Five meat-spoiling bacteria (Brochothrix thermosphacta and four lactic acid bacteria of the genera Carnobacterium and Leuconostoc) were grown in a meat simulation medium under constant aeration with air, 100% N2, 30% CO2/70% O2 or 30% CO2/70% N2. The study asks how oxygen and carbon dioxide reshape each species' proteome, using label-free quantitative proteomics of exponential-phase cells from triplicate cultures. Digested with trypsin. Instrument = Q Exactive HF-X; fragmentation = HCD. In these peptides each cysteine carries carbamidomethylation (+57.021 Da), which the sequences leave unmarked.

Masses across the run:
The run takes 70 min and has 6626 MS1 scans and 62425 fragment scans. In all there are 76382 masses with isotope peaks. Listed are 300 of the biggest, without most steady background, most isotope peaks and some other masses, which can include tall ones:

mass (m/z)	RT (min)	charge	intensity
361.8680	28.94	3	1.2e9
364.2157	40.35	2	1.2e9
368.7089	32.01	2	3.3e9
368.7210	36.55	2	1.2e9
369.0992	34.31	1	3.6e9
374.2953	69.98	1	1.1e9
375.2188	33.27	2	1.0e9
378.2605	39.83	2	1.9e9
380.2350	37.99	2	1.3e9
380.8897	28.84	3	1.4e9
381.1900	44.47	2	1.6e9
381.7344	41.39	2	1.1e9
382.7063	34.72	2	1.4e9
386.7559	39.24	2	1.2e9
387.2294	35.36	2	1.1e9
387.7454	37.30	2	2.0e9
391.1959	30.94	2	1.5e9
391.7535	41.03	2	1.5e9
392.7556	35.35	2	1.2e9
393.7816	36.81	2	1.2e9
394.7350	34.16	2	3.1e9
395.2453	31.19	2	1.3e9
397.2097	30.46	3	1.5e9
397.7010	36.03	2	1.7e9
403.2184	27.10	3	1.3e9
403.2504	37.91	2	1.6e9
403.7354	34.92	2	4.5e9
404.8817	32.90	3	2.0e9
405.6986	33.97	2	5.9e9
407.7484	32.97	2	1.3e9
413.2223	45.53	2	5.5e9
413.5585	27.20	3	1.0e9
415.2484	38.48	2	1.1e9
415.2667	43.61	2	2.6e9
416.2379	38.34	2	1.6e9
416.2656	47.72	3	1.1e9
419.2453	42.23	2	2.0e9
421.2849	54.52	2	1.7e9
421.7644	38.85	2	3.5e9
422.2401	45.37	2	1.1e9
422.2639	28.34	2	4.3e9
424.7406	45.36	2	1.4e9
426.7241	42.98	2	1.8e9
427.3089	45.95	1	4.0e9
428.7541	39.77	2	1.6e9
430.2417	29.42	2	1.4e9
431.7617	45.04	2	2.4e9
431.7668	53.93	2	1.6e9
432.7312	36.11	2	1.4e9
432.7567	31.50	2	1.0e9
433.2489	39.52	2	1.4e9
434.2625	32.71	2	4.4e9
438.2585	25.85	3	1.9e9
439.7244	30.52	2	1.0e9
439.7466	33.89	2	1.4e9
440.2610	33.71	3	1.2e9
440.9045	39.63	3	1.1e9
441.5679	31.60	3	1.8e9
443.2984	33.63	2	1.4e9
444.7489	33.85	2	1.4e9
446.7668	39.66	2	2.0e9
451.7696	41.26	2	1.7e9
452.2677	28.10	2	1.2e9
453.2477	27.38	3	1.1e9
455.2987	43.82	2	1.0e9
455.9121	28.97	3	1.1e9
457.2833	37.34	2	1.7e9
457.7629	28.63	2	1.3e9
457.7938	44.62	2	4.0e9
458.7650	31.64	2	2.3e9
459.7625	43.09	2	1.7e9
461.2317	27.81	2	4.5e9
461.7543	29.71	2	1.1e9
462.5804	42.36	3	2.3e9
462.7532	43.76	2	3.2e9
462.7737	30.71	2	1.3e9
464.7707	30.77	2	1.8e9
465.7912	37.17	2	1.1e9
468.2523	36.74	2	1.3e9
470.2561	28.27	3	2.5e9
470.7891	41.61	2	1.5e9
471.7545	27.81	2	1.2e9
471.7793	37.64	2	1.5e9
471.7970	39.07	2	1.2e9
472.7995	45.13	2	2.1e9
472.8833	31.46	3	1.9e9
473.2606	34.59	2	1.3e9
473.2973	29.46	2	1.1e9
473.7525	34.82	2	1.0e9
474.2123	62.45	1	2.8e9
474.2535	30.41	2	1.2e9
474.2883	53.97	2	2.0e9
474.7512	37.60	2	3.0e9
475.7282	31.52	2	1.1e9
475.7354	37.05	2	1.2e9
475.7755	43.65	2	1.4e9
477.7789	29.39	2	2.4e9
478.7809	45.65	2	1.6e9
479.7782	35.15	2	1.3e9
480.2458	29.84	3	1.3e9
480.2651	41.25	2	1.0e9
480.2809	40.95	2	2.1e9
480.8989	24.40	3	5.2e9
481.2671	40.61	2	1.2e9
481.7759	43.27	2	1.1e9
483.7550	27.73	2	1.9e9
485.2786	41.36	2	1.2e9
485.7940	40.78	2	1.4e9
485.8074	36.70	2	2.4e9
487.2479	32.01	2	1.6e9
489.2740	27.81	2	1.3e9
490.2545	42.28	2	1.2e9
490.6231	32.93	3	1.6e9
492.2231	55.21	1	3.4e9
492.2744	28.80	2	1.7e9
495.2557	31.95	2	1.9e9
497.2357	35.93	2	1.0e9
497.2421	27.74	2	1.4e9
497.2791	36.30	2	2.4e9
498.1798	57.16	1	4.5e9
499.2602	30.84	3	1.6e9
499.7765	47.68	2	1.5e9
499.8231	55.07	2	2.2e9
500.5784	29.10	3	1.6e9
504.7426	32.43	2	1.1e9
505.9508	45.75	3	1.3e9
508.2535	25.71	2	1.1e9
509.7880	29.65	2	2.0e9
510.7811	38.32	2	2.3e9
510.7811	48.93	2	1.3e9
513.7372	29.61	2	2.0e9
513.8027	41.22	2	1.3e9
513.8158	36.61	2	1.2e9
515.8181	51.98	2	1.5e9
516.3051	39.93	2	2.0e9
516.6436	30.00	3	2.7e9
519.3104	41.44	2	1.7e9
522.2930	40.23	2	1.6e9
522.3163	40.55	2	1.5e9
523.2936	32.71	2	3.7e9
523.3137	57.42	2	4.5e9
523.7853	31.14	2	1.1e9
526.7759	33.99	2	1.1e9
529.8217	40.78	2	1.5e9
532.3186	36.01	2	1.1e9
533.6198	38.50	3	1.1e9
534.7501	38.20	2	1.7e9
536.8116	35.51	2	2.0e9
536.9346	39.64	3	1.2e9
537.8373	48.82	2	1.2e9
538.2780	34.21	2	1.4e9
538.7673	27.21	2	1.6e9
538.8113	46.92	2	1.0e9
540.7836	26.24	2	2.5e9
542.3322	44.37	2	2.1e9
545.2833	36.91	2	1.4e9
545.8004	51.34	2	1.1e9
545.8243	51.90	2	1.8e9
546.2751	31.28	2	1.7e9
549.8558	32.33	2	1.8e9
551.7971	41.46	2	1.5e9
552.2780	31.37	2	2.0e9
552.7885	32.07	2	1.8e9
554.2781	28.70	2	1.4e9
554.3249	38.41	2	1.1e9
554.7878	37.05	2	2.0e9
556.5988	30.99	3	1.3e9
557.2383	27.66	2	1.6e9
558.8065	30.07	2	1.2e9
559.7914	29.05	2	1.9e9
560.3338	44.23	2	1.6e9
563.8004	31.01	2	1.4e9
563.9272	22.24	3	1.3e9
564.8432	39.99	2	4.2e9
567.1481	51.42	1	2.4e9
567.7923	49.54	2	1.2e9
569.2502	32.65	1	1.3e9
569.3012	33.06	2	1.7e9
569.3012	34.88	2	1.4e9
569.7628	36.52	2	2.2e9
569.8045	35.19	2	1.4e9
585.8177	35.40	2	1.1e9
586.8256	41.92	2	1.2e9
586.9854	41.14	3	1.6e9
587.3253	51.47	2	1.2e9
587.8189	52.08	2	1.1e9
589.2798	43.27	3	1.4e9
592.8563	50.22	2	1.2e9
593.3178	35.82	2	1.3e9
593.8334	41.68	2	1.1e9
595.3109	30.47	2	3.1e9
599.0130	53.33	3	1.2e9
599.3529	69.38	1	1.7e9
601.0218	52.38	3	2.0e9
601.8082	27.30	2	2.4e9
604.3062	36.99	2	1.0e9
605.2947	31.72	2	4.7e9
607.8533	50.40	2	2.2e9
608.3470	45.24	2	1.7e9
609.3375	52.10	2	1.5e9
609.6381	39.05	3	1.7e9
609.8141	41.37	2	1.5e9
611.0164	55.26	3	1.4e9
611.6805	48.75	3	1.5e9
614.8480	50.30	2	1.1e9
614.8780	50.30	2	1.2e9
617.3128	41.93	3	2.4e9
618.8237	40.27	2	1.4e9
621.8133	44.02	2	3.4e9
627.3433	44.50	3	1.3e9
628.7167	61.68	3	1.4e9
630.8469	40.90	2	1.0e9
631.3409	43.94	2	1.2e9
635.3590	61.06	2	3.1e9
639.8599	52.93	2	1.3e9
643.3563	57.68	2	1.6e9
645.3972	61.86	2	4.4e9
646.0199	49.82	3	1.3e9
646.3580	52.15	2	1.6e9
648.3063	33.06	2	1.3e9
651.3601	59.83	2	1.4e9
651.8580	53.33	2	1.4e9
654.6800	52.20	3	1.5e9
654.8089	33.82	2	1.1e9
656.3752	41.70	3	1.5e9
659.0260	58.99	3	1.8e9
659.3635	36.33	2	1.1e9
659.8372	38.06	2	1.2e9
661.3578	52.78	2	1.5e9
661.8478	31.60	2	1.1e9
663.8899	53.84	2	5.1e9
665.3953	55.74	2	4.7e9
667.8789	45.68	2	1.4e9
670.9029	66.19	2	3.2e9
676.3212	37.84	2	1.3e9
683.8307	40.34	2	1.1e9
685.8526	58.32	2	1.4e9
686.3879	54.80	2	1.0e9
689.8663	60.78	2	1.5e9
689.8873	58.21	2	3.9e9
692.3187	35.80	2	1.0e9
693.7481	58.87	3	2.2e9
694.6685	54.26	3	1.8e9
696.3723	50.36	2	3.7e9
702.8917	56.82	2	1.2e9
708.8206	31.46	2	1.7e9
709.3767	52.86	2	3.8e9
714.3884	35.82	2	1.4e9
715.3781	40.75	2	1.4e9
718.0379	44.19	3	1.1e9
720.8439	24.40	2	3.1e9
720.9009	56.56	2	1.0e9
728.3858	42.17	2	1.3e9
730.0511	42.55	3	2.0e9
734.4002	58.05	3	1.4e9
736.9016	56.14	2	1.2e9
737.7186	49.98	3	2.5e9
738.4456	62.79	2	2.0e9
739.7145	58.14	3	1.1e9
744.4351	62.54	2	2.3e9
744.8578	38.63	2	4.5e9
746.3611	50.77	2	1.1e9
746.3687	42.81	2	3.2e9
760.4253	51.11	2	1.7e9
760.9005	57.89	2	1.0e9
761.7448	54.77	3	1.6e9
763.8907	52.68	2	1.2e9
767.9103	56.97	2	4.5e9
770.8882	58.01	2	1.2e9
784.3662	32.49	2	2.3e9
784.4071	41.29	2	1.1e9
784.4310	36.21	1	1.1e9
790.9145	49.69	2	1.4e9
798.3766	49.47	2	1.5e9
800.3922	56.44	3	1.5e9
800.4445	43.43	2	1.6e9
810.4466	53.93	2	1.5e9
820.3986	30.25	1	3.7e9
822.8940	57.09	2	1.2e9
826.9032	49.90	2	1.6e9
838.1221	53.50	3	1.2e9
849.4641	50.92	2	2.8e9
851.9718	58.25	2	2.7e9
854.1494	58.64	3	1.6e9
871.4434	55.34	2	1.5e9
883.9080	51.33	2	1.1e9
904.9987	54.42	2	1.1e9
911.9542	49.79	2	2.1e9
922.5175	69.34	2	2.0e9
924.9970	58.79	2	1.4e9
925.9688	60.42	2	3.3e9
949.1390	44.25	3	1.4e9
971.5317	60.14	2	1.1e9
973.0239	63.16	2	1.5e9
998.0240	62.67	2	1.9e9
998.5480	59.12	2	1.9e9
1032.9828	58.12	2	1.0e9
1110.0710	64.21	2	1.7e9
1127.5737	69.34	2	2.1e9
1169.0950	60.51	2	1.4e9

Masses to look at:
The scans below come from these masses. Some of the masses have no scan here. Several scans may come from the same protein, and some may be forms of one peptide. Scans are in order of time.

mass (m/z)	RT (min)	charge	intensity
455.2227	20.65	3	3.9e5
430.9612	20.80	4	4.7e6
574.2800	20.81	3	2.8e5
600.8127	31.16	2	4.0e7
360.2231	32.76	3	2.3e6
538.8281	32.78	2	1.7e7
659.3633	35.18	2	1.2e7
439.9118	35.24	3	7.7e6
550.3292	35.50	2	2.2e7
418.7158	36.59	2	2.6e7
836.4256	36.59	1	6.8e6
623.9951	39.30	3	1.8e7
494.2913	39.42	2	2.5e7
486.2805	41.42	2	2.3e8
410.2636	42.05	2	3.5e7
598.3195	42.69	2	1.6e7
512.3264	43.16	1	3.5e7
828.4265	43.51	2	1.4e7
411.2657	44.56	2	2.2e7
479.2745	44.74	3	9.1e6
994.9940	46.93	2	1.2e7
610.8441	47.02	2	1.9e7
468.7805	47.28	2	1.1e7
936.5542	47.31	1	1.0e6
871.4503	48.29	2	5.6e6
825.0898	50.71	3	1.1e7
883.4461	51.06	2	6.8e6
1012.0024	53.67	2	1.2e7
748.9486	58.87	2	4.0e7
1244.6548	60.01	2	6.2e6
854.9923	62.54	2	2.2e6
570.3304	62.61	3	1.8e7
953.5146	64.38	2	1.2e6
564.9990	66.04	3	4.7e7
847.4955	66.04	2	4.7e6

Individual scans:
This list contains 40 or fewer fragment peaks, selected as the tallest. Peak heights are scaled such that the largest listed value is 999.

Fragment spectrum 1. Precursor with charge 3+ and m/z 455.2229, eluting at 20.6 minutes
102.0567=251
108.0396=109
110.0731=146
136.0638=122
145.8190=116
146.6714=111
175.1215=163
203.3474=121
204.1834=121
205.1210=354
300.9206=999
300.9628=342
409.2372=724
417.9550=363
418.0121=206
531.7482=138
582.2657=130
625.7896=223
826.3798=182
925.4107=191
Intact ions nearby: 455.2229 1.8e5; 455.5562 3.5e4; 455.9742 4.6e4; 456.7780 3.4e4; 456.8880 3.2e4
Call: LSTHSEGNEPHR, probability 99%
From: RNA-binding protein KhpB (jag, A0AAW9K8E4)
Ions assigned: 102.0567: immonium E, 110.0731: immonium H, 175.1215: y1, 205.1210: y3++, 409.2372: y3, 531.7482: y9++, 582.2657: y10++, 625.7896: y11++, 826.3798: b8, 925.4107: y8

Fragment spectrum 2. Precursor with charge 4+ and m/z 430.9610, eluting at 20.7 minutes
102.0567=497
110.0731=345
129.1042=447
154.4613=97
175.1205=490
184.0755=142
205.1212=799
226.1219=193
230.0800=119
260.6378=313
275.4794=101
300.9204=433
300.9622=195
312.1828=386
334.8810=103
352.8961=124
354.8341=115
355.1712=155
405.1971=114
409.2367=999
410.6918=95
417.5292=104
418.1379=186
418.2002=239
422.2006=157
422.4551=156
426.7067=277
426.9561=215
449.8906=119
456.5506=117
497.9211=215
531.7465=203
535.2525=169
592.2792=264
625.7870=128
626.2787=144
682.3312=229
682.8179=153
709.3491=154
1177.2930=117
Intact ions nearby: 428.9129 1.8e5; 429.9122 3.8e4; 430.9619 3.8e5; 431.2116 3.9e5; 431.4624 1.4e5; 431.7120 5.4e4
Against scan 1, the neutral mass is about 357.17 Da heavier. Shared peaks include that scan's y1, y3, y3++, y9++ and y11++.
Call: NDKLSTHSEGNEPHR, probability 99%
From: RNA-binding protein KhpB (jag, A0AAW9K8E4)
Ions assigned: 102.0567: immonium E, 110.0731: immonium H, 175.1205: y1, 205.1212: y3++, 230.0800: b2, 260.6378: y4-H2O++, 312.1828: y2, 354.8341: y9+++, 409.2367: y3, 410.6918: y7-H2O++, 417.5292: y11+++, 426.7067: prec-NH3++++, 426.9561: prec-NH3++++ isotope, 497.9211: y13+++, 531.7465: y9++, 535.2525: b10++, 592.2792: b11++, 625.7870: y11++, 682.3312: y12++, 709.3491: y6

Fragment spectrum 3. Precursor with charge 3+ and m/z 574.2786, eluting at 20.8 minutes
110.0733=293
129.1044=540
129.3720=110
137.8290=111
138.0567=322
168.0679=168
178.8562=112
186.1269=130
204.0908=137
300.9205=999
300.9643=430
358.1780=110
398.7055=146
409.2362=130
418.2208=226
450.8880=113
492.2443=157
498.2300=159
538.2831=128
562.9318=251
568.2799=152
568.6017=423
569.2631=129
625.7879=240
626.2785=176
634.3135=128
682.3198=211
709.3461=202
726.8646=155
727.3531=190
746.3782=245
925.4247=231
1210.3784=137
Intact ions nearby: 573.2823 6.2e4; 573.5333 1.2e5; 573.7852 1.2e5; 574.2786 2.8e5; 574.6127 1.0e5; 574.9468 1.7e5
The same neutral mass as scan 2, in a different charge state and at about the same time. The peaks in common include that scan's y3, y6 and y11++.
Call: NDKLSTHSEGNEPHR, probability 99%
From: RNA-binding protein KhpB (jag, A0AAW9K8E4)
Ions assigned: 110.0733: immonium H, 358.1780: b3, 398.7055: b7++, 409.2362: y3, 498.2300: b9-NH3++, 538.2831: y4, 568.2799: prec-H2O+++, 568.6017: prec-NH3+++, 625.7879: y11++, 634.3135: y5-H2O, 709.3461: y6, 746.3782: y13++, 925.4247: y8

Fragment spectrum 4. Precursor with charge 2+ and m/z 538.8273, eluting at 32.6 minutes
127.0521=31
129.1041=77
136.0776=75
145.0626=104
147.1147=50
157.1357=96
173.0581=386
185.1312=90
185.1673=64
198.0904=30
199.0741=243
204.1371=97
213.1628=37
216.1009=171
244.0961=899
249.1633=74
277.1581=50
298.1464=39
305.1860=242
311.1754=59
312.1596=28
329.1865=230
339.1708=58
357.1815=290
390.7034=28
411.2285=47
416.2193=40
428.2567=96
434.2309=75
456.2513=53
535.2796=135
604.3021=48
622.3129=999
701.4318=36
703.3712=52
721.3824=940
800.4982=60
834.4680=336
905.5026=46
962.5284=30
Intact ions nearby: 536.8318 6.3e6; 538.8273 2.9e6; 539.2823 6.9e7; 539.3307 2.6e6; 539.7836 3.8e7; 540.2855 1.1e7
Call: YLVVEPTKK, probability 90%
From: RNA-binding protein KhpB (jag, A0AAW9K8E4)
Ions assigned: 136.0776: immonium Y, 147.1147: y1, 249.1633: a2, 277.1581: b2, 701.4318: y6, 800.4982: y7

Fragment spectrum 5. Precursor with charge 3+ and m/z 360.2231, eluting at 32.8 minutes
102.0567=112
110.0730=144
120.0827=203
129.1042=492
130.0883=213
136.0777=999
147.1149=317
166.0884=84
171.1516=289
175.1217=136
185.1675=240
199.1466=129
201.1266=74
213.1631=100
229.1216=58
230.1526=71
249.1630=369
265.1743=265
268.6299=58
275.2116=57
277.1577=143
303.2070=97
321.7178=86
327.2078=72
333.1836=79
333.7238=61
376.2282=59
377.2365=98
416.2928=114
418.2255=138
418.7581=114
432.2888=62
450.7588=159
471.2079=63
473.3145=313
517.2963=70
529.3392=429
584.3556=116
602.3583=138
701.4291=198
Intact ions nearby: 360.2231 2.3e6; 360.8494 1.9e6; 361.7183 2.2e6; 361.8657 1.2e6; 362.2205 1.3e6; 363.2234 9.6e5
Call: YLVVEPTKK at M+2, probability 99%
From: RNA-binding protein KhpB (jag, A0AAW9K8E4)
Ions assigned: 102.0567: immonium E, 129.1042: y1-H2O, 130.0883: y1-NH3, 136.0777: immonium Y, 147.1149: y1, 249.1630: a2, 275.2116: y2, 277.1577: b2, 327.2078: internal PTK, 376.2282: b3, 473.3145: y4, 602.3583: y5, 701.4291: y6

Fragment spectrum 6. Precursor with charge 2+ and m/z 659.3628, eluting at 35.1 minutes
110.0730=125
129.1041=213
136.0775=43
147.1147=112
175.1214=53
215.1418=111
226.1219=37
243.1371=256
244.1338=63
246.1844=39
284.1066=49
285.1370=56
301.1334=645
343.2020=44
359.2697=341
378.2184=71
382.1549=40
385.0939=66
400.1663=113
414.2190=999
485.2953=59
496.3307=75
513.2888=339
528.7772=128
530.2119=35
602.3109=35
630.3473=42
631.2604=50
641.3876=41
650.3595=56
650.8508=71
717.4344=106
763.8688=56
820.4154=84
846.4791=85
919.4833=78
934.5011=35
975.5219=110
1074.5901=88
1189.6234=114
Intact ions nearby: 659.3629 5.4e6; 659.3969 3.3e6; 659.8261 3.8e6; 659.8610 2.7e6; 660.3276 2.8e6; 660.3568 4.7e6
Call: KDVEEGTILASR, probability 99%
From: Small ribosomal subunit biogenesis GTPase RsgA (rsgA, A0AAW9K713)
Ions assigned: 175.1214: y1, 226.1219: b2-H2O, 244.1338: b2, 343.2020: b3, 650.3595: prec-H2O++, 650.8508: prec-NH3++, 717.4344: y7, 846.4791: y8, 975.5219: y9, 1074.5901: y10, 1189.6234: y11

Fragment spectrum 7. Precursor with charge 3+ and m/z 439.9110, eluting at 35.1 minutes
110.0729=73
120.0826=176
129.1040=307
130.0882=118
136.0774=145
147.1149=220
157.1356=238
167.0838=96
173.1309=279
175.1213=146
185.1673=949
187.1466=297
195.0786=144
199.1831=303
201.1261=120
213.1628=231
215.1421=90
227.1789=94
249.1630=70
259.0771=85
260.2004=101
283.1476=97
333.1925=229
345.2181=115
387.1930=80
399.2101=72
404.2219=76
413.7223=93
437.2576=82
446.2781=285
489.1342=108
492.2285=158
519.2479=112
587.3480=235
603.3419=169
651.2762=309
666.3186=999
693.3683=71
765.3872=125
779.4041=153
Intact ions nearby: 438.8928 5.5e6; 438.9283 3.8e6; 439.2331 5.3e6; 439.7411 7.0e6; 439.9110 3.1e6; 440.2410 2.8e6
Call: KDVEEGTILASR, probability 90%
From: Small ribosomal subunit biogenesis GTPase RsgA (rsgA, A0AAW9K713)
Ions assigned: 175.1213: y1, 333.1925: y3, 446.2781: y4

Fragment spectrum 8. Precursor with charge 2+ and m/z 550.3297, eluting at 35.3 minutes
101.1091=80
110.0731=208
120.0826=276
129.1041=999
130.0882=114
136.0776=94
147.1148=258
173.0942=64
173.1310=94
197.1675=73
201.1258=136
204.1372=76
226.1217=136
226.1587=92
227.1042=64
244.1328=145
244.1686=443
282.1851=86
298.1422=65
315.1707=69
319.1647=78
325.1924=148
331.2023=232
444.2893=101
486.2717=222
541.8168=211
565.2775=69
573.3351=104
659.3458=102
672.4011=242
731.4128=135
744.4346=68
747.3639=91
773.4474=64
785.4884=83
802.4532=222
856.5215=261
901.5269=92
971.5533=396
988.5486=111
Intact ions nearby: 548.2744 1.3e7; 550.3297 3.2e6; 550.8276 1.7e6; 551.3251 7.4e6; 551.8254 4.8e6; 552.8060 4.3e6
Call: KDAIVEISPK, probability 99%
From: RNA-binding protein KhpB (jag, A0AAW9K8E4)
Ions assigned: 101.1091: a1, 129.1041: y1-H2O, 130.0882: y1-NH3, 147.1148: y1, 173.1310: internal IS-CO, 201.1258: internal IS, 226.1217: b2-H2O, 226.1587: y2-H2O, 227.1042: b2-NH3, 244.1328: b2, 244.1686: y2, 298.1422: b3-NH3, 315.1707: b3, 331.2023: y3, 444.2893: y4, 541.8168: prec-NH3++, 573.3351: y5, 672.4011: y6, 785.4884: y7, 856.5215: y8, 971.5533: y9

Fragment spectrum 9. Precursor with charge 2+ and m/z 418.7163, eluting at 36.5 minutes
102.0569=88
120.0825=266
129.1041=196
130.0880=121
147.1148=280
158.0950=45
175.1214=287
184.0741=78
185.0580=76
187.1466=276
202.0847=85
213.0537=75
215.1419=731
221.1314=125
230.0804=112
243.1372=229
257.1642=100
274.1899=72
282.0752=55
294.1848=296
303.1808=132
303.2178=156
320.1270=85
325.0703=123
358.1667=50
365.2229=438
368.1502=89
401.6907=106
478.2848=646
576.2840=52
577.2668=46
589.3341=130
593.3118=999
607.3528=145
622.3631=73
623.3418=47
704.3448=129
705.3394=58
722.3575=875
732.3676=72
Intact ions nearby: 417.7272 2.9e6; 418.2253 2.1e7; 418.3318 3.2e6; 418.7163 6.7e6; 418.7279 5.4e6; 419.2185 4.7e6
Call: NDEIAFK, probability 99%
From: RNA-binding protein KhpB (jag, A0AAW9K8E4)
Ions assigned: 102.0569: immonium E, 120.0825: immonium F, 129.1041: y1-H2O, 130.0880: y1-NH3, 147.1148: y1, 202.0847: a2, 213.0537: b2-NH3, 230.0804: b2, 294.1848: y2, 358.1667: internal DEI, 365.2229: y3, 607.3528: y5

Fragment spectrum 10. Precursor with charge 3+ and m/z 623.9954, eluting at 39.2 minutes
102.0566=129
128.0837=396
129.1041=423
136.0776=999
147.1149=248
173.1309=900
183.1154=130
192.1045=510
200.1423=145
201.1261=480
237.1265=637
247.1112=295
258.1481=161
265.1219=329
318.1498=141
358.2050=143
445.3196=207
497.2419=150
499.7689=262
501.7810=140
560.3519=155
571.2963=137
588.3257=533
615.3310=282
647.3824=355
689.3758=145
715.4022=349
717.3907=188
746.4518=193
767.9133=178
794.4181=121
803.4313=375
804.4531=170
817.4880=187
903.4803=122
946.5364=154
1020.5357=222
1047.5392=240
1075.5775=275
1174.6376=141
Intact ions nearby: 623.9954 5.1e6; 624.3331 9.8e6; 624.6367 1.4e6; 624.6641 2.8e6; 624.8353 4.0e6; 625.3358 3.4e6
Call: YTATGTTVEEAVSN(+0.98)GLKK, probability 99%
From: RNA-binding protein KhpB (jag, A0AAW9K8E4)
Ions assigned: 102.0566: immonium E, 129.1041: y1-H2O, 136.0776: immonium Y, 147.1149: y1, 173.1309: internal TV-CO, 183.1154: internal TV-H2O, 201.1261: internal TV, 237.1265: a2, 247.1112: b2-H2O, 258.1481: internal AVS, 265.1219: b2, 318.1498: b3-H2O, 445.3196: y4, 560.3519: y5, 647.3824: y6, 717.3907: y14++, 746.4518: y7, 767.9133: y15++, 803.4313: y16++, 817.4880: y8, 946.5364: y9, 1075.5775: y10, 1174.6376: y11

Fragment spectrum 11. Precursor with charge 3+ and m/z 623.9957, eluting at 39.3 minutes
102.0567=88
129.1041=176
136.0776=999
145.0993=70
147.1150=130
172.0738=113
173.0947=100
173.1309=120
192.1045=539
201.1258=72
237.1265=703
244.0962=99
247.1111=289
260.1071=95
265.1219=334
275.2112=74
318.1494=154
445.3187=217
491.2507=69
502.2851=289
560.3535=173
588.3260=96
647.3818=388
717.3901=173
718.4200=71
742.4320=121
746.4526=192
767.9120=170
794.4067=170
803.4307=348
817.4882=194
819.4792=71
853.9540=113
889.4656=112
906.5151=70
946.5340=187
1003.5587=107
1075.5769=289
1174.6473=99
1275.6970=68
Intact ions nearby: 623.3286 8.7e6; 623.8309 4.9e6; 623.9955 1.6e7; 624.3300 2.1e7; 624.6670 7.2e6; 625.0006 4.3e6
The same precursor as scan 10 and at about the same time. Shared peaks include that scan's y7, y8, y9, y10, y11, y14++, y15++ and y16++.
Call: YTATGTTVEEAVSN(+0.98)GLKK, probability 99%
From: RNA-binding protein KhpB (jag, A0AAW9K8E4)
Ions assigned: 102.0567: immonium E, 129.1041: y1-H2O, 136.0776: immonium Y, 145.0993: internal TA-CO, 147.1150: y1, 173.0947: internal TA, 173.1309: internal TV-CO, 201.1258: internal TV, 237.1265: a2, 247.1111: b2-H2O, 265.1219: b2, 275.2112: y2, 318.1494: b3-H2O, 445.3187: y4, 560.3535: y5, 647.3818: y6, 717.3901: y14++, 746.4526: y7, 767.9120: y15++, 803.4307: y16++, 817.4882: y8, 853.9540: y17++, 946.5340: y9, 1075.5769: y10, 1174.6473: y11, 1275.6970: y12

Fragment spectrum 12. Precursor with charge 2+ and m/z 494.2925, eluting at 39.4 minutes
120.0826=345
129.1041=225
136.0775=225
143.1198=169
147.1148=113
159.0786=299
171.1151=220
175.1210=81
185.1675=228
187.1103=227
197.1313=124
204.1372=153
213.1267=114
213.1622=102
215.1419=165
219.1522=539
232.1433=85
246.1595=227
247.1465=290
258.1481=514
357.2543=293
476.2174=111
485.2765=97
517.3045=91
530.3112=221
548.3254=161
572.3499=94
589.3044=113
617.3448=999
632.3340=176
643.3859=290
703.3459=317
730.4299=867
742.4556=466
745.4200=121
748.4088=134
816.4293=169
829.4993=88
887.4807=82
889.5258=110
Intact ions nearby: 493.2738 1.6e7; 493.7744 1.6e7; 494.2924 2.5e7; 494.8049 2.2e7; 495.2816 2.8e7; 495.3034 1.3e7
Call: TGVISNALGR, probability 90%
From: Small ribosomal subunit biogenesis GTPase RsgA (rsgA, A0AAW9K713)
Ions assigned: 159.0786: b2, 175.1210: y1, 232.1433: y2, 258.1481: b3, 530.3112: y5, 617.3448: y6, 730.4299: y7, 829.4993: y8
Likely interfering peptide: VAINIDDAR/2 at m/z 493.77, with 171.1151: b2, 246.1595: y2, 476.2174: y4, 589.3044: y5, 703.3459: y6, 816.4293: y7

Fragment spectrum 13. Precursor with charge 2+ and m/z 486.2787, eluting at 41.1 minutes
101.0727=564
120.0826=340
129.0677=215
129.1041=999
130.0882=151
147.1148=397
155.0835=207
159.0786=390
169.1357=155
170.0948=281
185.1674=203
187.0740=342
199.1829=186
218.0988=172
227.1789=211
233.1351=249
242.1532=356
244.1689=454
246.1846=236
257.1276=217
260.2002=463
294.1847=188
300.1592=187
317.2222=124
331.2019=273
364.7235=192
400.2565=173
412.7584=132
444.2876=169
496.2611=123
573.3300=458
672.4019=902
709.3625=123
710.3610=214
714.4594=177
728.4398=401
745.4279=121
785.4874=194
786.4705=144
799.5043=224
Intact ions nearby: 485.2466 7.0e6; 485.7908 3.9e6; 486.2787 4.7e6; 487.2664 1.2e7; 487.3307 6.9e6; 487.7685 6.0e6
Relative to scan 8, the neutral mass is about 128.10 Da lighter. Shared peaks include that scan's y1, y2, y3, y4, y5, y6 and y7. Moved by the same mass: scan 8's b3 to 187.0740 (b2 here).
Call: DAIVEISPK, probability 99%
From: RNA-binding protein KhpB (jag, A0AAW9K8E4)
Ions assigned: 129.1041: y1-H2O, 130.0882: y1-NH3, 147.1148: y1, 159.0786: a2, 187.0740: b2, 244.1689: y2, 300.1592: b3, 331.2019: y3, 444.2876: y4, 573.3300: y5, 672.4019: y6, 785.4874: y7

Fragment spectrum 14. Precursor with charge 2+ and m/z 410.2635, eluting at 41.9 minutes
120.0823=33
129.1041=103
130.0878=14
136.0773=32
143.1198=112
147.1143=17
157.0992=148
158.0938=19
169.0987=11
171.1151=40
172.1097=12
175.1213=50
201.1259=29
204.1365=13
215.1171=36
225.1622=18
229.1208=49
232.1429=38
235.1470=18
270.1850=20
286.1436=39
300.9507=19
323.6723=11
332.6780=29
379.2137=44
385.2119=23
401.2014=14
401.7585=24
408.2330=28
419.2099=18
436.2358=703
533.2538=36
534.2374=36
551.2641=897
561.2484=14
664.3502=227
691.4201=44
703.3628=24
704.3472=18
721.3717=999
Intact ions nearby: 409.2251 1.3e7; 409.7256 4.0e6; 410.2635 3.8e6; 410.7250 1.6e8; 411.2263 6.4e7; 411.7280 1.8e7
Call: KGILGFGK, probability 90%
From: RNA-binding protein KhpB (jag, A0AAW9K8E4)
Ions assigned: 120.0823: immonium F, 130.0878: y1-NH3, 147.1143: y1, 169.0987: b2-NH3, 204.1365: y2, 691.4201: y7

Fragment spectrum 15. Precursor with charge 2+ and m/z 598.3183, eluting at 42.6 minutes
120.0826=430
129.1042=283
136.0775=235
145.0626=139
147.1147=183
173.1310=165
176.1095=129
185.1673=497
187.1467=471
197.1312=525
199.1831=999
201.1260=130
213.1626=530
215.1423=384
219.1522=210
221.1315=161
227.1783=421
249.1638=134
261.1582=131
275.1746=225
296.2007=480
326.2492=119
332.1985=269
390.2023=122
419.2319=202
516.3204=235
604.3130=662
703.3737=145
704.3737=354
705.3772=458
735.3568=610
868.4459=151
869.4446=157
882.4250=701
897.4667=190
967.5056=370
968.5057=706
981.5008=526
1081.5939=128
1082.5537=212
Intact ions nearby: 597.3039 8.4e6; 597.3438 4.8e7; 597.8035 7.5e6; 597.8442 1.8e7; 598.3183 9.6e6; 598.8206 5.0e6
Call: ITVFMGQSGAGK, probability 75%; else LTVFMGQSGAGK, probability 25%
Leucine and isoleucine cannot be told apart here.
From: Small ribosomal subunit biogenesis GTPase RsgA (rsgA, A0AAW9K713)
Ions assigned (top candidate): 120.0826: immonium F, 129.1042: y1-H2O, 145.0626: internal SG, 147.1147: y1, 173.1310: internal TV-CO, 187.1467: a2, 197.1312: b2-H2O, 201.1260: internal TV, 215.1423: b2, 275.1746: y3, 296.2007: b3-H2O, 332.1985: y4, 419.2319: y5, 604.3130: y7, 735.3568: y8, 882.4250: y9, 981.5008: y10, 1082.5537: y11

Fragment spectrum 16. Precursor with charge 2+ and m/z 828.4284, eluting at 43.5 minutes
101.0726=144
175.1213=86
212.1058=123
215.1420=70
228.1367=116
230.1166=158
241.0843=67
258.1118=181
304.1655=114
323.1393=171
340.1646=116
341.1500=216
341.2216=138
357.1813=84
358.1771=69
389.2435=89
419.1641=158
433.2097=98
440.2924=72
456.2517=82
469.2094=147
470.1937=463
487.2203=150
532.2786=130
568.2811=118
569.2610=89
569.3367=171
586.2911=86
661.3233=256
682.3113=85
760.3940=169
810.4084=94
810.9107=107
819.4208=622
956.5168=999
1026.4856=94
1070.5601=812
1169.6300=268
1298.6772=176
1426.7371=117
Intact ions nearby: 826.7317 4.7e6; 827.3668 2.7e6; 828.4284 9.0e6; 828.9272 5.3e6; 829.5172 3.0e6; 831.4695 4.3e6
Call: QTQEVNPVVEVEER, probability 99%
From: RNA-binding protein KhpB (jag, A0AAW9K8E4)
Ions assigned: 101.0726: a1, 175.1213: y1, 212.1058: b2-H2O, 230.1166: b2, 258.1118: internal QE, 304.1655: y2, 340.1646: b3-H2O, 341.1500: b3-NH3, 357.1813: internal QEV, 358.1771: b3, 433.2097: y3, 469.2094: b4-H2O, 470.1937: b4-NH3, 487.2203: b4, 532.2786: y4, 568.2811: b5-H2O, 569.2610: b5-NH3, 586.2911: b5, 661.3233: y5, 760.3940: y6, 819.4208: prec-H2O++, 956.5168: y8, 1070.5601: y9, 1169.6300: y10, 1298.6772: y11, 1426.7371: y12

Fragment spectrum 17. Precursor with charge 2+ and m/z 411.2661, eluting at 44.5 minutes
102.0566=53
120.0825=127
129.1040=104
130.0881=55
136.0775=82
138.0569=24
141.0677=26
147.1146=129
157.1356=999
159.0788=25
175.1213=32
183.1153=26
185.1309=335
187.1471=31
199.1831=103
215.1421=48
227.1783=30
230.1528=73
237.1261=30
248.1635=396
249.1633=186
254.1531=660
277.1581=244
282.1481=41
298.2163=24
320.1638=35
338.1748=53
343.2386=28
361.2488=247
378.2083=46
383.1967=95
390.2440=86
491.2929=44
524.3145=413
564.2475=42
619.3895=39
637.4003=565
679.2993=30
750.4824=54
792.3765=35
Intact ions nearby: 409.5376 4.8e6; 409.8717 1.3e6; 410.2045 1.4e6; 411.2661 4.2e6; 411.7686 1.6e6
Call: ALIYLTK, probability 99%
From: Small ribosomal subunit biogenesis GTPase RsgA (rsgA, A0AAW9K713)
Ions assigned: 129.1040: y1-H2O, 130.0881: y1-NH3, 136.0775: immonium Y, 147.1146: y1, 157.1356: a2, 185.1309: b2, 187.1471: internal LT-CO, 199.1831: internal LI-CO, 215.1421: internal LT, 227.1783: internal LI, 230.1528: y2-H2O, 248.1635: y2, 249.1633: internal IY-CO, 277.1581: internal IY, 298.2163: b3, 343.2386: y3-H2O, 361.2488: y3, 378.2083: internal YLT, 390.2440: internal LIY, 491.2929: internal IYLT, 524.3145: y4, 619.3895: y5-H2O, 637.4003: y5, 750.4824: y6

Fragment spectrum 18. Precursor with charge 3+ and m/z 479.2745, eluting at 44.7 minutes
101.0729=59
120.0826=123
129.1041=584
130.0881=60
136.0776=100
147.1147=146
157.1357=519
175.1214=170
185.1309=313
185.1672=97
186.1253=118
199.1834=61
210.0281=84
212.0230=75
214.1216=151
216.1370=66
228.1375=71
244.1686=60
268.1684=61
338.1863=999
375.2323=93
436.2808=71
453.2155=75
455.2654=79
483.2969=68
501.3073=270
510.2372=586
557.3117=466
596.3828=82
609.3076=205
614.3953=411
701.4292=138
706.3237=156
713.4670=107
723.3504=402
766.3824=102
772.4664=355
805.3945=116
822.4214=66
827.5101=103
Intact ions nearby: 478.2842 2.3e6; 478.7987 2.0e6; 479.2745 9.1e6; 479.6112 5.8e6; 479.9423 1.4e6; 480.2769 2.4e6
Call: SKLTAIVNVGDYR, probability 98%
From: RNA-binding protein KhpB (jag, A0AAW9K8E4)
Ions assigned: 136.0776: immonium Y, 157.1357: internal AI-CO, 175.1214: y1, 185.1309: internal AI, 186.1253: internal VN-CO, 214.1216: internal VN, 216.1370: b2, 338.1863: y2, 453.2155: y3, 483.2969: b5-H2O, 501.3073: b5, 510.2372: y4, 596.3828: b6-H2O, 609.3076: y5, 614.3953: b6, 706.3237: y6-NH3, 713.4670: b7, 723.3504: y6, 805.3945: y7-NH3, 822.4214: y7, 827.5101: b8

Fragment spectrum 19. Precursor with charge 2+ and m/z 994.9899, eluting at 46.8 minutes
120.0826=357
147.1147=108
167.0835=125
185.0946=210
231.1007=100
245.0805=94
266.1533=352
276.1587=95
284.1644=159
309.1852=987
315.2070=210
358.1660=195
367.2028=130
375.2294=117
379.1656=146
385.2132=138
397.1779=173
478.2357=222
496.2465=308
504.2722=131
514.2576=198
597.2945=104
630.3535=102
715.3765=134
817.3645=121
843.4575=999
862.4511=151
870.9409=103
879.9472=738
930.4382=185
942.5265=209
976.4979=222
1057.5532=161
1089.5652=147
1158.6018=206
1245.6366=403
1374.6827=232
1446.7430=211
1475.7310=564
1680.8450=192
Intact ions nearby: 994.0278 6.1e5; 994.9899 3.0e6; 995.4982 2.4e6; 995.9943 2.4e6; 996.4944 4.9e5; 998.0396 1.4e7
Call: ETPSVTESTDVPELEVEK, probability 90%
From: RNA-binding protein KhpB (jag, A0AAW9K8E4)
Ions assigned: 147.1147: y1, 167.0835: internal PS-H2O, 185.0946: internal PS, 231.1007: b2, 266.1533: internal PSV-H2O, 276.1587: y2, 284.1644: internal PSV, 358.1660: internal EVE, 375.2294: y3, 385.2132: internal TPSV, 397.1779: b4-H2O, 496.2465: b5-H2O, 504.2722: y4, 514.2576: b5, 597.2945: b6-H2O, 843.4575: y7, 870.9409: y16-H2O++, 879.9472: y16++, 942.5265: y8, 1057.5532: y9, 1158.6018: y10, 1245.6366: y11, 1374.6827: y12, 1475.7310: y13

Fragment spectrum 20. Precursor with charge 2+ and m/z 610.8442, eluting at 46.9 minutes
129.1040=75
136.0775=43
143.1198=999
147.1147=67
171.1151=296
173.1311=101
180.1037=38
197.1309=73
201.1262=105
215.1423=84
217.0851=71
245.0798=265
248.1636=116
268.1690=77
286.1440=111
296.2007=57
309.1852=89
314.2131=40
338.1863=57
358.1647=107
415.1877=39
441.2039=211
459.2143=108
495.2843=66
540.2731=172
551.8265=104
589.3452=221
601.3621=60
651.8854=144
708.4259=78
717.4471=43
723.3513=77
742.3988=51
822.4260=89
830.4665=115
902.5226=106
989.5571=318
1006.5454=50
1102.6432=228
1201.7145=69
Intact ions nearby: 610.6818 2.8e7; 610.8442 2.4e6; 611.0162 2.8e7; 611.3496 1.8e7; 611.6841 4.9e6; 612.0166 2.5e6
Compared with scan 18, this peptide measures about 215.13 Da lighter. Recurring here: scan 18's y2, y6 and y7.
Call: LTAIVNVGDYR, probability 90%
From: RNA-binding protein KhpB (jag, A0AAW9K8E4)
Ions assigned: 136.0775: immonium Y, 197.1309: b2-H2O, 215.1423: b2, 268.1690: b3-H2O, 338.1863: y2, 723.3513: y6, 822.4260: y7, 1006.5454: y9
Likely interfering peptide: AVDELTVISGQKPMITK/3 at m/z 610.68, with 147.1147: y1, 171.1151: b2, 248.1636: y2, 286.1440: b3, 415.1877: b4, 589.3452: y5, 717.4471: y6, 902.5226: y8, 989.5571: y9, 1102.6432: y10, 1201.7145: y11

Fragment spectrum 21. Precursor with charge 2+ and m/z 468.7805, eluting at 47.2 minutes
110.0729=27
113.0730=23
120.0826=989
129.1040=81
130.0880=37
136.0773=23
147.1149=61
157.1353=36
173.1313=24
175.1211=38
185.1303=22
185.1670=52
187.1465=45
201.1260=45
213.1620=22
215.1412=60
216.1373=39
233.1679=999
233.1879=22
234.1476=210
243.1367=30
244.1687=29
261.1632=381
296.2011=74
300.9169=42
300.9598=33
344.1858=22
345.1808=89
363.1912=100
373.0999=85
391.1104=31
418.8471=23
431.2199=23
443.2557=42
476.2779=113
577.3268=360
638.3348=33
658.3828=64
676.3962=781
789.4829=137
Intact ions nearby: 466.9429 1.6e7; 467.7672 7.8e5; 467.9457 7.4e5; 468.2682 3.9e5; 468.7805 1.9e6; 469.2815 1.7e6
Call: FLVTLESK, probability 99%
From: Small ribosomal subunit biogenesis GTPase RsgA (rsgA, A0AAW9K713)
Ions assigned: 120.0826: immonium F, 129.1040: y1-H2O, 130.0880: y1-NH3, 147.1149: y1, 173.1313: internal VT-CO, 185.1670: internal LV-CO, 187.1465: internal TL-CO, 201.1260: internal VT, 213.1620: internal LV, 215.1412: internal TL, 216.1373: y2-H2O, 233.1679: a2, 234.1476: y2, 243.1367: internal LE, 261.1632: b2, 344.1858: internal TLE, 345.1808: y3-H2O, 363.1912: y3, 431.2199: internal TLES, 443.2557: internal VTLE, 476.2779: y4, 577.3268: y5, 658.3828: y6-H2O, 676.3962: y6, 789.4829: y7

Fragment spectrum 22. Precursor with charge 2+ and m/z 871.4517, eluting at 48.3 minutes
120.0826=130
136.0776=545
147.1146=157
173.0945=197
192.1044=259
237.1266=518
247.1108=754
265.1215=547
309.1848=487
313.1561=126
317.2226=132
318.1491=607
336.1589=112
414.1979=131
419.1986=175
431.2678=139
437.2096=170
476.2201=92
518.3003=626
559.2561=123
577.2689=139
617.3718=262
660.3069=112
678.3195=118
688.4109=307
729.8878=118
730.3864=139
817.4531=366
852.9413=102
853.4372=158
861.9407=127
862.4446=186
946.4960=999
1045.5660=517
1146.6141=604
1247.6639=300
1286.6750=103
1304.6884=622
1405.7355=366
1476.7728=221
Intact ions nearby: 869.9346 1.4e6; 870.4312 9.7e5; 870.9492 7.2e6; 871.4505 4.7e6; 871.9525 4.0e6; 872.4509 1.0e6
Call: YTATGTTVEEAVSNGLK at M+1, probability 99%
From: RNA-binding protein KhpB (jag, A0AAW9K8E4)
Ions assigned: 136.0776: immonium Y, 147.1146: y1, 173.0945: internal TA, 237.1266: a2, 247.1108: b2-H2O, 265.1215: b2, 317.2226: y3, 318.1491: b3-H2O, 336.1589: b3, 419.1986: b4-H2O, 431.2678: y4, 437.2096: b4, 476.2201: b5-H2O, 518.3003: y5, 577.2689: b6-H2O, 617.3718: y6, 678.3195: b7-H2O, 688.4109: y7, 729.8878: y15-H2O++, 730.3864: y15-H2O++ isotope, 817.4531: y8, 861.9407: prec-H2O++, 862.4446: prec-H2O++ isotope, 946.4960: y9, 1045.5660: y10, 1146.6141: y11, 1247.6639: y12, 1286.6750: y13-H2O, 1304.6884: y13, 1405.7355: y14, 1476.7728: y15

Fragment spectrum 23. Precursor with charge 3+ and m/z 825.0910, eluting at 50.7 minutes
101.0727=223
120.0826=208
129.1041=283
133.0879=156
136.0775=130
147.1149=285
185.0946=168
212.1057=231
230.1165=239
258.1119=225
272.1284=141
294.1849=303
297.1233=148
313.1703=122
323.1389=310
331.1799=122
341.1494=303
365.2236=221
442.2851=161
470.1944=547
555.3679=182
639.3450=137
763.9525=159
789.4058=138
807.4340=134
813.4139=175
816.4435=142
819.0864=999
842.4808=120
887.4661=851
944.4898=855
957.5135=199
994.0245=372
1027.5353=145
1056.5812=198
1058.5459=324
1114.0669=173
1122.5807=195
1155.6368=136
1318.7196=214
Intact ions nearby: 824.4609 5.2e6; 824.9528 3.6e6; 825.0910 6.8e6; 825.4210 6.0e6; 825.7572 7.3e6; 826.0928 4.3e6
Against scan 9, this peptide measures about 1636.83 Da heavier. Recurring here: that scan's y1, y2 and y3.
Call: QTQEVNPVVEVEERNDEIAFK, probability 90%
From: RNA-binding protein KhpB (jag, A0AAW9K8E4)
Ions assigned: 101.0727: a1, 120.0826: immonium F, 129.1041: y1-H2O, 147.1149: y1, 212.1057: b2-H2O, 230.1165: b2, 258.1119: internal QE, 294.1849: y2, 341.1494: b3-NH3, 365.2236: y3, 470.1944: b4-NH3, 789.4058: y13++, 819.0864: prec-H2O+++, 887.4661: y15++, 944.4898: y16++, 994.0245: y17++, 1058.5459: y18++, 1114.0669: y19-NH3++, 1122.5807: y19++

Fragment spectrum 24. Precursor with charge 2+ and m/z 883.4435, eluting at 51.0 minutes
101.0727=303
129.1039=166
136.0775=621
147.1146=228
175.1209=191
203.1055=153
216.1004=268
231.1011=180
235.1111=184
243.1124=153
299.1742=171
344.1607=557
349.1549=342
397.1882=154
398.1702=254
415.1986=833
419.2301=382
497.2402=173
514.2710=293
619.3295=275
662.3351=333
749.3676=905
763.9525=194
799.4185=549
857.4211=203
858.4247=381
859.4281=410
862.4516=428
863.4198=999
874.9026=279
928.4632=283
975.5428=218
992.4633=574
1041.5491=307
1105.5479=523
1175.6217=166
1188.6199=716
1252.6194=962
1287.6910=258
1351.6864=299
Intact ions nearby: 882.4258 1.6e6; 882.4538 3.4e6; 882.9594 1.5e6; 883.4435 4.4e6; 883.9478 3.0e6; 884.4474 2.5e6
Call: TNQAVFLEPM(+15.99)PAFER, probability 99%
From: RNA-binding protein KhpB (jag, A0AAW9K8E4)
Ions assigned: 101.0727: immonium Q, 175.1209: y1, 216.1004: b2, 243.1124: internal NQ, 299.1742: internal QAV, 344.1607: b3, 397.1882: b4-H2O, 398.1702: b4-NH3, 415.1986: b4, 497.2402: b5-NH3, 514.2710: b5, 619.3295: y5, 799.4185: y7-CH4SO, 863.4198: y7, 928.4632: y8-CH4SO, 992.4633: y8, 1041.5491: y9-CH4SO, 1105.5479: y9, 1188.6199: y10-CH4SO, 1252.6194: y10, 1287.6910: y11-CH4SO, 1351.6864: y11

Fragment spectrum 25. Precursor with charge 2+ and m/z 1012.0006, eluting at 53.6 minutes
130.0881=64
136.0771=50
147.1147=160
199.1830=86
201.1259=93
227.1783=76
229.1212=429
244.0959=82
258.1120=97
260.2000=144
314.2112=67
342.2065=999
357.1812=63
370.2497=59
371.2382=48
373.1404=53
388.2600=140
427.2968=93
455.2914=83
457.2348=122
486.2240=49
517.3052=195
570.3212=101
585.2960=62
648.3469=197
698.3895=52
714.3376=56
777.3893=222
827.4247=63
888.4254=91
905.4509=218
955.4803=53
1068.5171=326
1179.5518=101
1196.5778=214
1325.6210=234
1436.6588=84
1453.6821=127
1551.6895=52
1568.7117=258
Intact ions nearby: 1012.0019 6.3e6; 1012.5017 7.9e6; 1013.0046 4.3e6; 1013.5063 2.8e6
Call: IDLLDQEQYQEMEQIK, probability 99%
From: Small ribosomal subunit biogenesis GTPase RsgA (rsgA, A0AAW9K713)
Ions assigned: 130.0881: y1-NH3, 136.0771: immonium Y, 147.1147: y1, 199.1830: internal LL-CO, 201.1259: a2, 227.1783: internal LL, 229.1212: b2, 244.0959: internal DQ, 258.1120: internal QE, 260.2000: y2, 314.2112: a3, 342.2065: b3, 357.1812: internal LDQ, 370.2497: y3-H2O, 373.1404: internal DQE, 388.2600: y3, 427.2968: a4, 455.2914: b4, 457.2348: internal DLLD, 486.2240: internal LDQE, 517.3052: y4, 570.3212: b5, 648.3469: y5, 777.3893: y6, 827.4247: b7, 888.4254: y7-NH3, 905.4509: y7, 955.4803: b8, 1068.5171: y8, 1179.5518: y9-NH3, 1196.5778: y9, 1325.6210: y10, 1436.6588: y11-NH3, 1453.6821: y11, 1551.6895: y12-NH3, 1568.7117: y12

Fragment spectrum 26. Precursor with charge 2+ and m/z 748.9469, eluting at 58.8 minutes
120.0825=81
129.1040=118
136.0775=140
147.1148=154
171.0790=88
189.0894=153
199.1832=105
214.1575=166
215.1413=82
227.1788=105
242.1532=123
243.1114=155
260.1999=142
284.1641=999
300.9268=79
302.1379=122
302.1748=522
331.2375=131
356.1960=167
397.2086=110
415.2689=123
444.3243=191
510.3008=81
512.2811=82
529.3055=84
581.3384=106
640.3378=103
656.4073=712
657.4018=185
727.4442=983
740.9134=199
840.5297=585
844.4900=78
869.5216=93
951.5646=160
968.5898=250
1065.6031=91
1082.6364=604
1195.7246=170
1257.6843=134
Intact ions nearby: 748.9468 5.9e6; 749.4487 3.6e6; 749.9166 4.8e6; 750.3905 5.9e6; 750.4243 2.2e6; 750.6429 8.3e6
Call: STLLNQIAPDLALK, probability 99%
From: Small ribosomal subunit biogenesis GTPase RsgA (rsgA, A0AAW9K713)
Ions assigned: 129.1040: y1-H2O, 147.1148: y1, 171.0790: b2-H2O, 189.0894: b2, 199.1832: internal LL-CO, 214.1575: internal QI-CO, 215.1413: internal TL, 227.1788: internal LL, 242.1532: internal QI, 243.1114: internal NQ, 260.1999: y2, 284.1641: b3-H2O, 302.1748: b3, 331.2375: y3, 356.1960: internal LNQ, 444.3243: y4, 510.3008: internal PDLAL, 512.2811: b5-NH3, 529.3055: b5, 640.3378: b6-NH3, 656.4073: y6, 727.4442: y7, 840.5297: y8, 951.5646: y9-NH3, 968.5898: y9, 1065.6031: y10-NH3, 1082.6364: y10, 1195.7246: y11

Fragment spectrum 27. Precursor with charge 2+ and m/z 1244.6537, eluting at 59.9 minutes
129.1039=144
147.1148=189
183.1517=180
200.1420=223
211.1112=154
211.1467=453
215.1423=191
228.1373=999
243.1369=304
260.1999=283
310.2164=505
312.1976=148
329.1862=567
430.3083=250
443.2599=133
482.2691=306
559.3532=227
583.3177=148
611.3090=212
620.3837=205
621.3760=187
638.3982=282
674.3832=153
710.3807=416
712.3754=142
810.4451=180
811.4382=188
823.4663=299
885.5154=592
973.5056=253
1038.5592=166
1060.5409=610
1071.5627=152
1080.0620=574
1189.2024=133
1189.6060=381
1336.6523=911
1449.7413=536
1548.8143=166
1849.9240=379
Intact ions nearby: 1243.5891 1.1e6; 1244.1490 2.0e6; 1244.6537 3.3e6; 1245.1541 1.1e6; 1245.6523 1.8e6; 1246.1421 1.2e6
Call: NLTPLVGDEVIFESGNQDEGILK at M+1, probability 99%
From: Small ribosomal subunit biogenesis GTPase RsgA (rsgA, A0AAW9K713)
Ions assigned: 129.1039: y1-H2O, 147.1148: y1, 183.1517: internal PL-CO, 200.1420: a2, 211.1112: b2-NH3, 211.1467: internal PL, 215.1423: internal LT, 228.1373: b2, 260.1999: y2, 310.2164: internal PLV, 312.1976: internal LTP, 329.1862: b3, 430.3083: y4, 482.2691: internal PLVGD, 559.3532: y5, 611.3090: internal PLVGDE, 620.3837: b6-H2O, 638.3982: b6, 674.3832: y6, 810.4451: b8, 973.5056: y9, 1038.5592: b10, 1060.5409: y10, 1080.0620: y20++, 1336.6523: y12, 1449.7413: y13, 1548.8143: y14

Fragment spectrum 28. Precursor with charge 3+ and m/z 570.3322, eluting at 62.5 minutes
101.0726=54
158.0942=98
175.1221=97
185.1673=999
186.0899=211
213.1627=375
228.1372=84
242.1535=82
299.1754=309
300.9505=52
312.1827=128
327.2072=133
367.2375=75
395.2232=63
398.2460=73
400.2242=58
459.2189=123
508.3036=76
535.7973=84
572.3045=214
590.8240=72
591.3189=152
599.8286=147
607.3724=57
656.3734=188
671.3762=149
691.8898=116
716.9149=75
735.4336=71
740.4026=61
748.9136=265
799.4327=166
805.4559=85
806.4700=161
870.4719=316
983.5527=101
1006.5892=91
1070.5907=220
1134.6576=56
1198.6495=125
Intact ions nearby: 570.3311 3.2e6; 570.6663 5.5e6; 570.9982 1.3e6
Call: VLNALQSLAQVLM(+15.99)HR, probability 99%
From: RNA-binding protein KhpB (jag, A0AAW9K8E4)
Ions assigned: 101.0726: immonium Q, 158.0942: y1-NH3, 175.1221: y1, 185.1673: a2, 186.0899: internal NA, 213.1627: b2, 228.1372: internal LN, 242.1535: internal LQ, 299.1754: internal LNA, 312.1827: y2, 327.2072: b3, 395.2232: y3-CH4SO, 398.2460: b4, 400.2242: y6++, 459.2189: y3, 508.3036: y4-CH4SO, 535.7973: y9++, 572.3045: y4, 590.8240: y10-H2O++, 591.3189: y10-NH3++, 599.8286: y10++, 607.3724: y5-CH4SO, 656.3734: y11++, 671.3762: y5, 691.8898: y12++, 716.9149: y13-CH4SO++, 735.4336: y6-CH4SO, 740.4026: y13-NH3++, 748.9136: y13++, 799.4327: y6, 805.4559: y14++, 806.4700: y7-CH4SO, 870.4719: y7, 983.5527: y8, 1006.5892: y9-CH4SO, 1070.5907: y9, 1134.6576: y10-CH4SO, 1198.6495: y10

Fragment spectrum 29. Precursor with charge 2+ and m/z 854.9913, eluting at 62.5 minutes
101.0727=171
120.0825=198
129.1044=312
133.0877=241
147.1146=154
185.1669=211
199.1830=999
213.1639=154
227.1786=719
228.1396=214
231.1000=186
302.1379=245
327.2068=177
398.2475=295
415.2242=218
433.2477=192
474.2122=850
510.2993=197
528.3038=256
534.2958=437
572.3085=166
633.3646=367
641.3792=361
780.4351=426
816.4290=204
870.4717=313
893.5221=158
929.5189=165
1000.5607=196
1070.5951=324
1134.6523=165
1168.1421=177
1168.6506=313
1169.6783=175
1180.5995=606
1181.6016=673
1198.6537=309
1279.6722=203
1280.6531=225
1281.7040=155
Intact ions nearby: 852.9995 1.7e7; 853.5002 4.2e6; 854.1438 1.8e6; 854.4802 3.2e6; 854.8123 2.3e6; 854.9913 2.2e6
Same neutral mass as scan 28, at another charge and at about the same time. The peaks in common include that scan's b2, b3, b4, y4, y7, y9 and y10.
Call: VLNALQSLAQVLM(+15.99)HR, probability 99%
From: RNA-binding protein KhpB (jag, A0AAW9K8E4)
Ions assigned: 101.0727: immonium Q, 185.1669: a2, 213.1639: b2, 327.2068: b3, 398.2475: b4, 572.3085: y4, 870.4717: y7, 893.5221: b9-NH3, 1070.5951: y9, 1134.6523: y10-CH4SO, 1198.6537: y10
Likely interfering peptide: LLTEALGDKVQLVGDDLFVTNTAK/3 at m/z 854.14, with 147.1146: y1, 227.1786: b2, 433.2477: y4, 534.2958: y5, 633.3646: y6, 780.4351: y7, 1180.5995: y11, 1279.6722: y12

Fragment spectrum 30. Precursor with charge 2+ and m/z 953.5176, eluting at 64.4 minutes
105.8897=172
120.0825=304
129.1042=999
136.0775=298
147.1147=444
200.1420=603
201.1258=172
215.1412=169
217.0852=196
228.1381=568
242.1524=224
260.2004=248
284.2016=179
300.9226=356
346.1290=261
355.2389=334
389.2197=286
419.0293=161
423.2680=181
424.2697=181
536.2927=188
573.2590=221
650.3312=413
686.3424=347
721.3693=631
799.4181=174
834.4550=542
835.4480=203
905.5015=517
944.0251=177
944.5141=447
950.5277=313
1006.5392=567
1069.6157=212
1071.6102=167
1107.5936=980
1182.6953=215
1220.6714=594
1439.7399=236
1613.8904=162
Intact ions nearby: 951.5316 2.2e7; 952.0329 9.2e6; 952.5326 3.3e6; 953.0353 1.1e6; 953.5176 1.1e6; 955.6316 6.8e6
Call: NLSEELLTTALANFNQK, probability 99%
From: Helix-turn-helix domain-containing protein (RAK27_14245, A0AAW9JW28)
Ions assigned: 120.0825: immonium F, 129.1042: y1-H2O, 147.1147: y1, 200.1420: a2, 201.1258: internal LS, 215.1412: internal LT, 217.0852: internal SE, 228.1381: b2, 346.1290: internal SEE, 389.2197: y3, 536.2927: y4, 573.2590: b5, 650.3312: y5, 686.3424: b6, 721.3693: y6, 799.4181: b7, 834.4550: y7, 905.5015: y8, 944.5141: prec-H2O++, 1006.5392: y9, 1107.5936: y10, 1220.6714: y11

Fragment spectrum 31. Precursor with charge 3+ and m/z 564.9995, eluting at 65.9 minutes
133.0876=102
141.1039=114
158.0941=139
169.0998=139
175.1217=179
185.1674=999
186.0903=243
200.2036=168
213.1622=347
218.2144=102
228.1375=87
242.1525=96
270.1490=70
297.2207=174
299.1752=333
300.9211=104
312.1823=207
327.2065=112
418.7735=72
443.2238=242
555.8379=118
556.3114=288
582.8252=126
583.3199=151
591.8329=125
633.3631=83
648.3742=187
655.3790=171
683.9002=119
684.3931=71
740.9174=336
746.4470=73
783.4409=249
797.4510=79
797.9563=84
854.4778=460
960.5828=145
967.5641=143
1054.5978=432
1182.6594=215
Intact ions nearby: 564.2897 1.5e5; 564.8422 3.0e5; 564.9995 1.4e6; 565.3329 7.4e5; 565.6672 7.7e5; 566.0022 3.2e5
Compared with scan 29, the neutral mass is about 15.99 Da lighter. The peaks in common include scan 29's b2 and b3. Moved by the same mass: that scan's y4 to 556.3114, y7 to 854.4778, y9 to 1054.5978, y10 to 1182.6594.
Call: VLNALQSLAQVLMHR, probability 99%
From: RNA-binding protein KhpB (jag, A0AAW9K8E4)
Ions assigned: 158.0941: y1-NH3, 175.1217: y1, 185.1674: a2, 186.0903: internal NA, 213.1622: b2, 228.1375: internal LN, 242.1525: internal LQ, 270.1490: y4-NH3++, 299.1752: internal LNA, 312.1823: y2, 327.2065: b3, 443.2238: y3, 556.3114: y4, 582.8252: y10-H2O++, 583.3199: y10-NH3++, 591.8329: y10++, 648.3742: y11++, 655.3790: y5, 683.9002: y12++, 740.9174: y13++, 783.4409: y6, 797.4510: y14++, 797.9563: y14++ isotope, 854.4778: y7, 967.5641: y8, 1054.5978: y9, 1182.6594: y10

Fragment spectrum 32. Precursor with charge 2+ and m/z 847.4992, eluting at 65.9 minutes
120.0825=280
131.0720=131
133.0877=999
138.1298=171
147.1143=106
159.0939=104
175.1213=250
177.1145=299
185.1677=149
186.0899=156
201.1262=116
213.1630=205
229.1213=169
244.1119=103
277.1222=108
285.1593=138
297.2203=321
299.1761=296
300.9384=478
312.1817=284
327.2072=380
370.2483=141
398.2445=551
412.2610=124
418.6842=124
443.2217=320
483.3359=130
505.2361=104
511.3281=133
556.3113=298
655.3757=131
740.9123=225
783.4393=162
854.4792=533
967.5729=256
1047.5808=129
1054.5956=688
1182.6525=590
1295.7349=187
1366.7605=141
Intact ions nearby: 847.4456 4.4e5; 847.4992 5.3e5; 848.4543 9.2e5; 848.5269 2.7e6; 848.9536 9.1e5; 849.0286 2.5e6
Call: VLNALQSLAQVLMHR at M+1, probability 99%
From: RNA-binding protein KhpB (jag, A0AAW9K8E4)
Ions assigned: 175.1213: y1, 185.1677: a2, 186.0899: internal NA, 201.1262: internal SL, 213.1630: b2, 299.1761: internal LNA, 312.1817: y2, 327.2072: b3, 370.2483: a4, 398.2445: b4, 412.2610: internal LNAL, 443.2217: y3, 483.3359: a5, 511.3281: b5, 556.3113: y4, 655.3757: y5, 740.9123: y13++, 783.4393: y6, 854.4792: y7, 967.5729: y8, 1054.5956: y9, 1182.6525: y10, 1295.7349: y11, 1366.7605: y12

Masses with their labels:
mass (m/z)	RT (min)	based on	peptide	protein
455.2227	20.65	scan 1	LSTHSEGNEPHR	jag
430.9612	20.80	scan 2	NDKLSTHSEGNEPHR	jag
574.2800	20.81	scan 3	NDKLSTHSEGNEPHR	jag
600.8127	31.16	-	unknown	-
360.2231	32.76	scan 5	YLVVEPTKK at M+2	jag
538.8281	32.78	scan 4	YLVVEPTKK	jag
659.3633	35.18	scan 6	KDVEEGTILASR	rsgA
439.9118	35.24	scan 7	KDVEEGTILASR	rsgA
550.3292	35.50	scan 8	KDAIVEISPK	jag
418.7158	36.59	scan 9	NDEIAFK	jag
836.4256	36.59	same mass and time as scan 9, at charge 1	NDEIAFK	jag
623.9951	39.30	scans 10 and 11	YTATGTTVEEAVSN(+0.98)GLKK	jag
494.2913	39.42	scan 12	TGVISNALGR	rsgA
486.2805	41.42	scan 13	DAIVEISPK	jag
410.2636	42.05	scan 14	KGILGFGK	jag
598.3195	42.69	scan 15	ITVFMGQSGAGK (I or L uncertain)	rsgA
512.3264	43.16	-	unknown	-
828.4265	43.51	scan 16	QTQEVNPVVEVEER	jag
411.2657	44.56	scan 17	ALIYLTK	rsgA
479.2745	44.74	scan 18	SKLTAIVNVGDYR	jag
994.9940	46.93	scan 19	ETPSVTESTDVPELEVEK	jag
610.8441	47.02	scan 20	LTAIVNVGDYR	jag
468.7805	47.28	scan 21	FLVTLESK	rsgA
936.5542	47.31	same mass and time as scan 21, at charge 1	FLVTLESK	rsgA
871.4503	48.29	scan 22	YTATGTTVEEAVSNGLK at M+1	jag
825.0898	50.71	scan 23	QTQEVNPVVEVEERNDEIAFK	jag
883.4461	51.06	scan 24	TNQAVFLEPM(+15.99)PAFER	jag
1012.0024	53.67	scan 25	IDLLDQEQYQEMEQIK	rsgA
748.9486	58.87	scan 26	STLLNQIAPDLALK	rsgA
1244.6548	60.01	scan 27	NLTPLVGDEVIFESGNQDEGILK at M+1	rsgA
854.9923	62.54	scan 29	VLNALQSLAQVLM(+15.99)HR	jag
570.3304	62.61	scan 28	VLNALQSLAQVLM(+15.99)HR	jag
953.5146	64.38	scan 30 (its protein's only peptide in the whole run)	NLSEELLTTALANFNQK	Helix-turn-helix domain-containing protein (A0AAW9JW28) (rests on one peptide)
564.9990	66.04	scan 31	VLNALQSLAQVLMHR	jag
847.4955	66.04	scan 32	VLNALQSLAQVLMHR at M+1	jag

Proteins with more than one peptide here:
- Scans 1, 2, 3, 4, 5, 8, 9, 10, 11, 13, 14, 16, 18, 19, 20, 22, 23, 24, 28, 29, 31 and 32: 16 peptides of RNA-binding protein KhpB (jag, A0AAW9K8E4). These scans cover residues 4-21, 39-56, 60-98, 145-159, 163-175, 196-210 and 220-243 of its 245 residues.
- Scans 6, 7, 12, 15, 17, 21, 25, 26 and 27: 8 peptides of Small ribosomal subunit biogenesis GTPase RsgA (rsgA, A0AAW9K713). These scans cover residues 38-60, 99-106, 110-132, 165-200 and 268-279 of its 301 residues.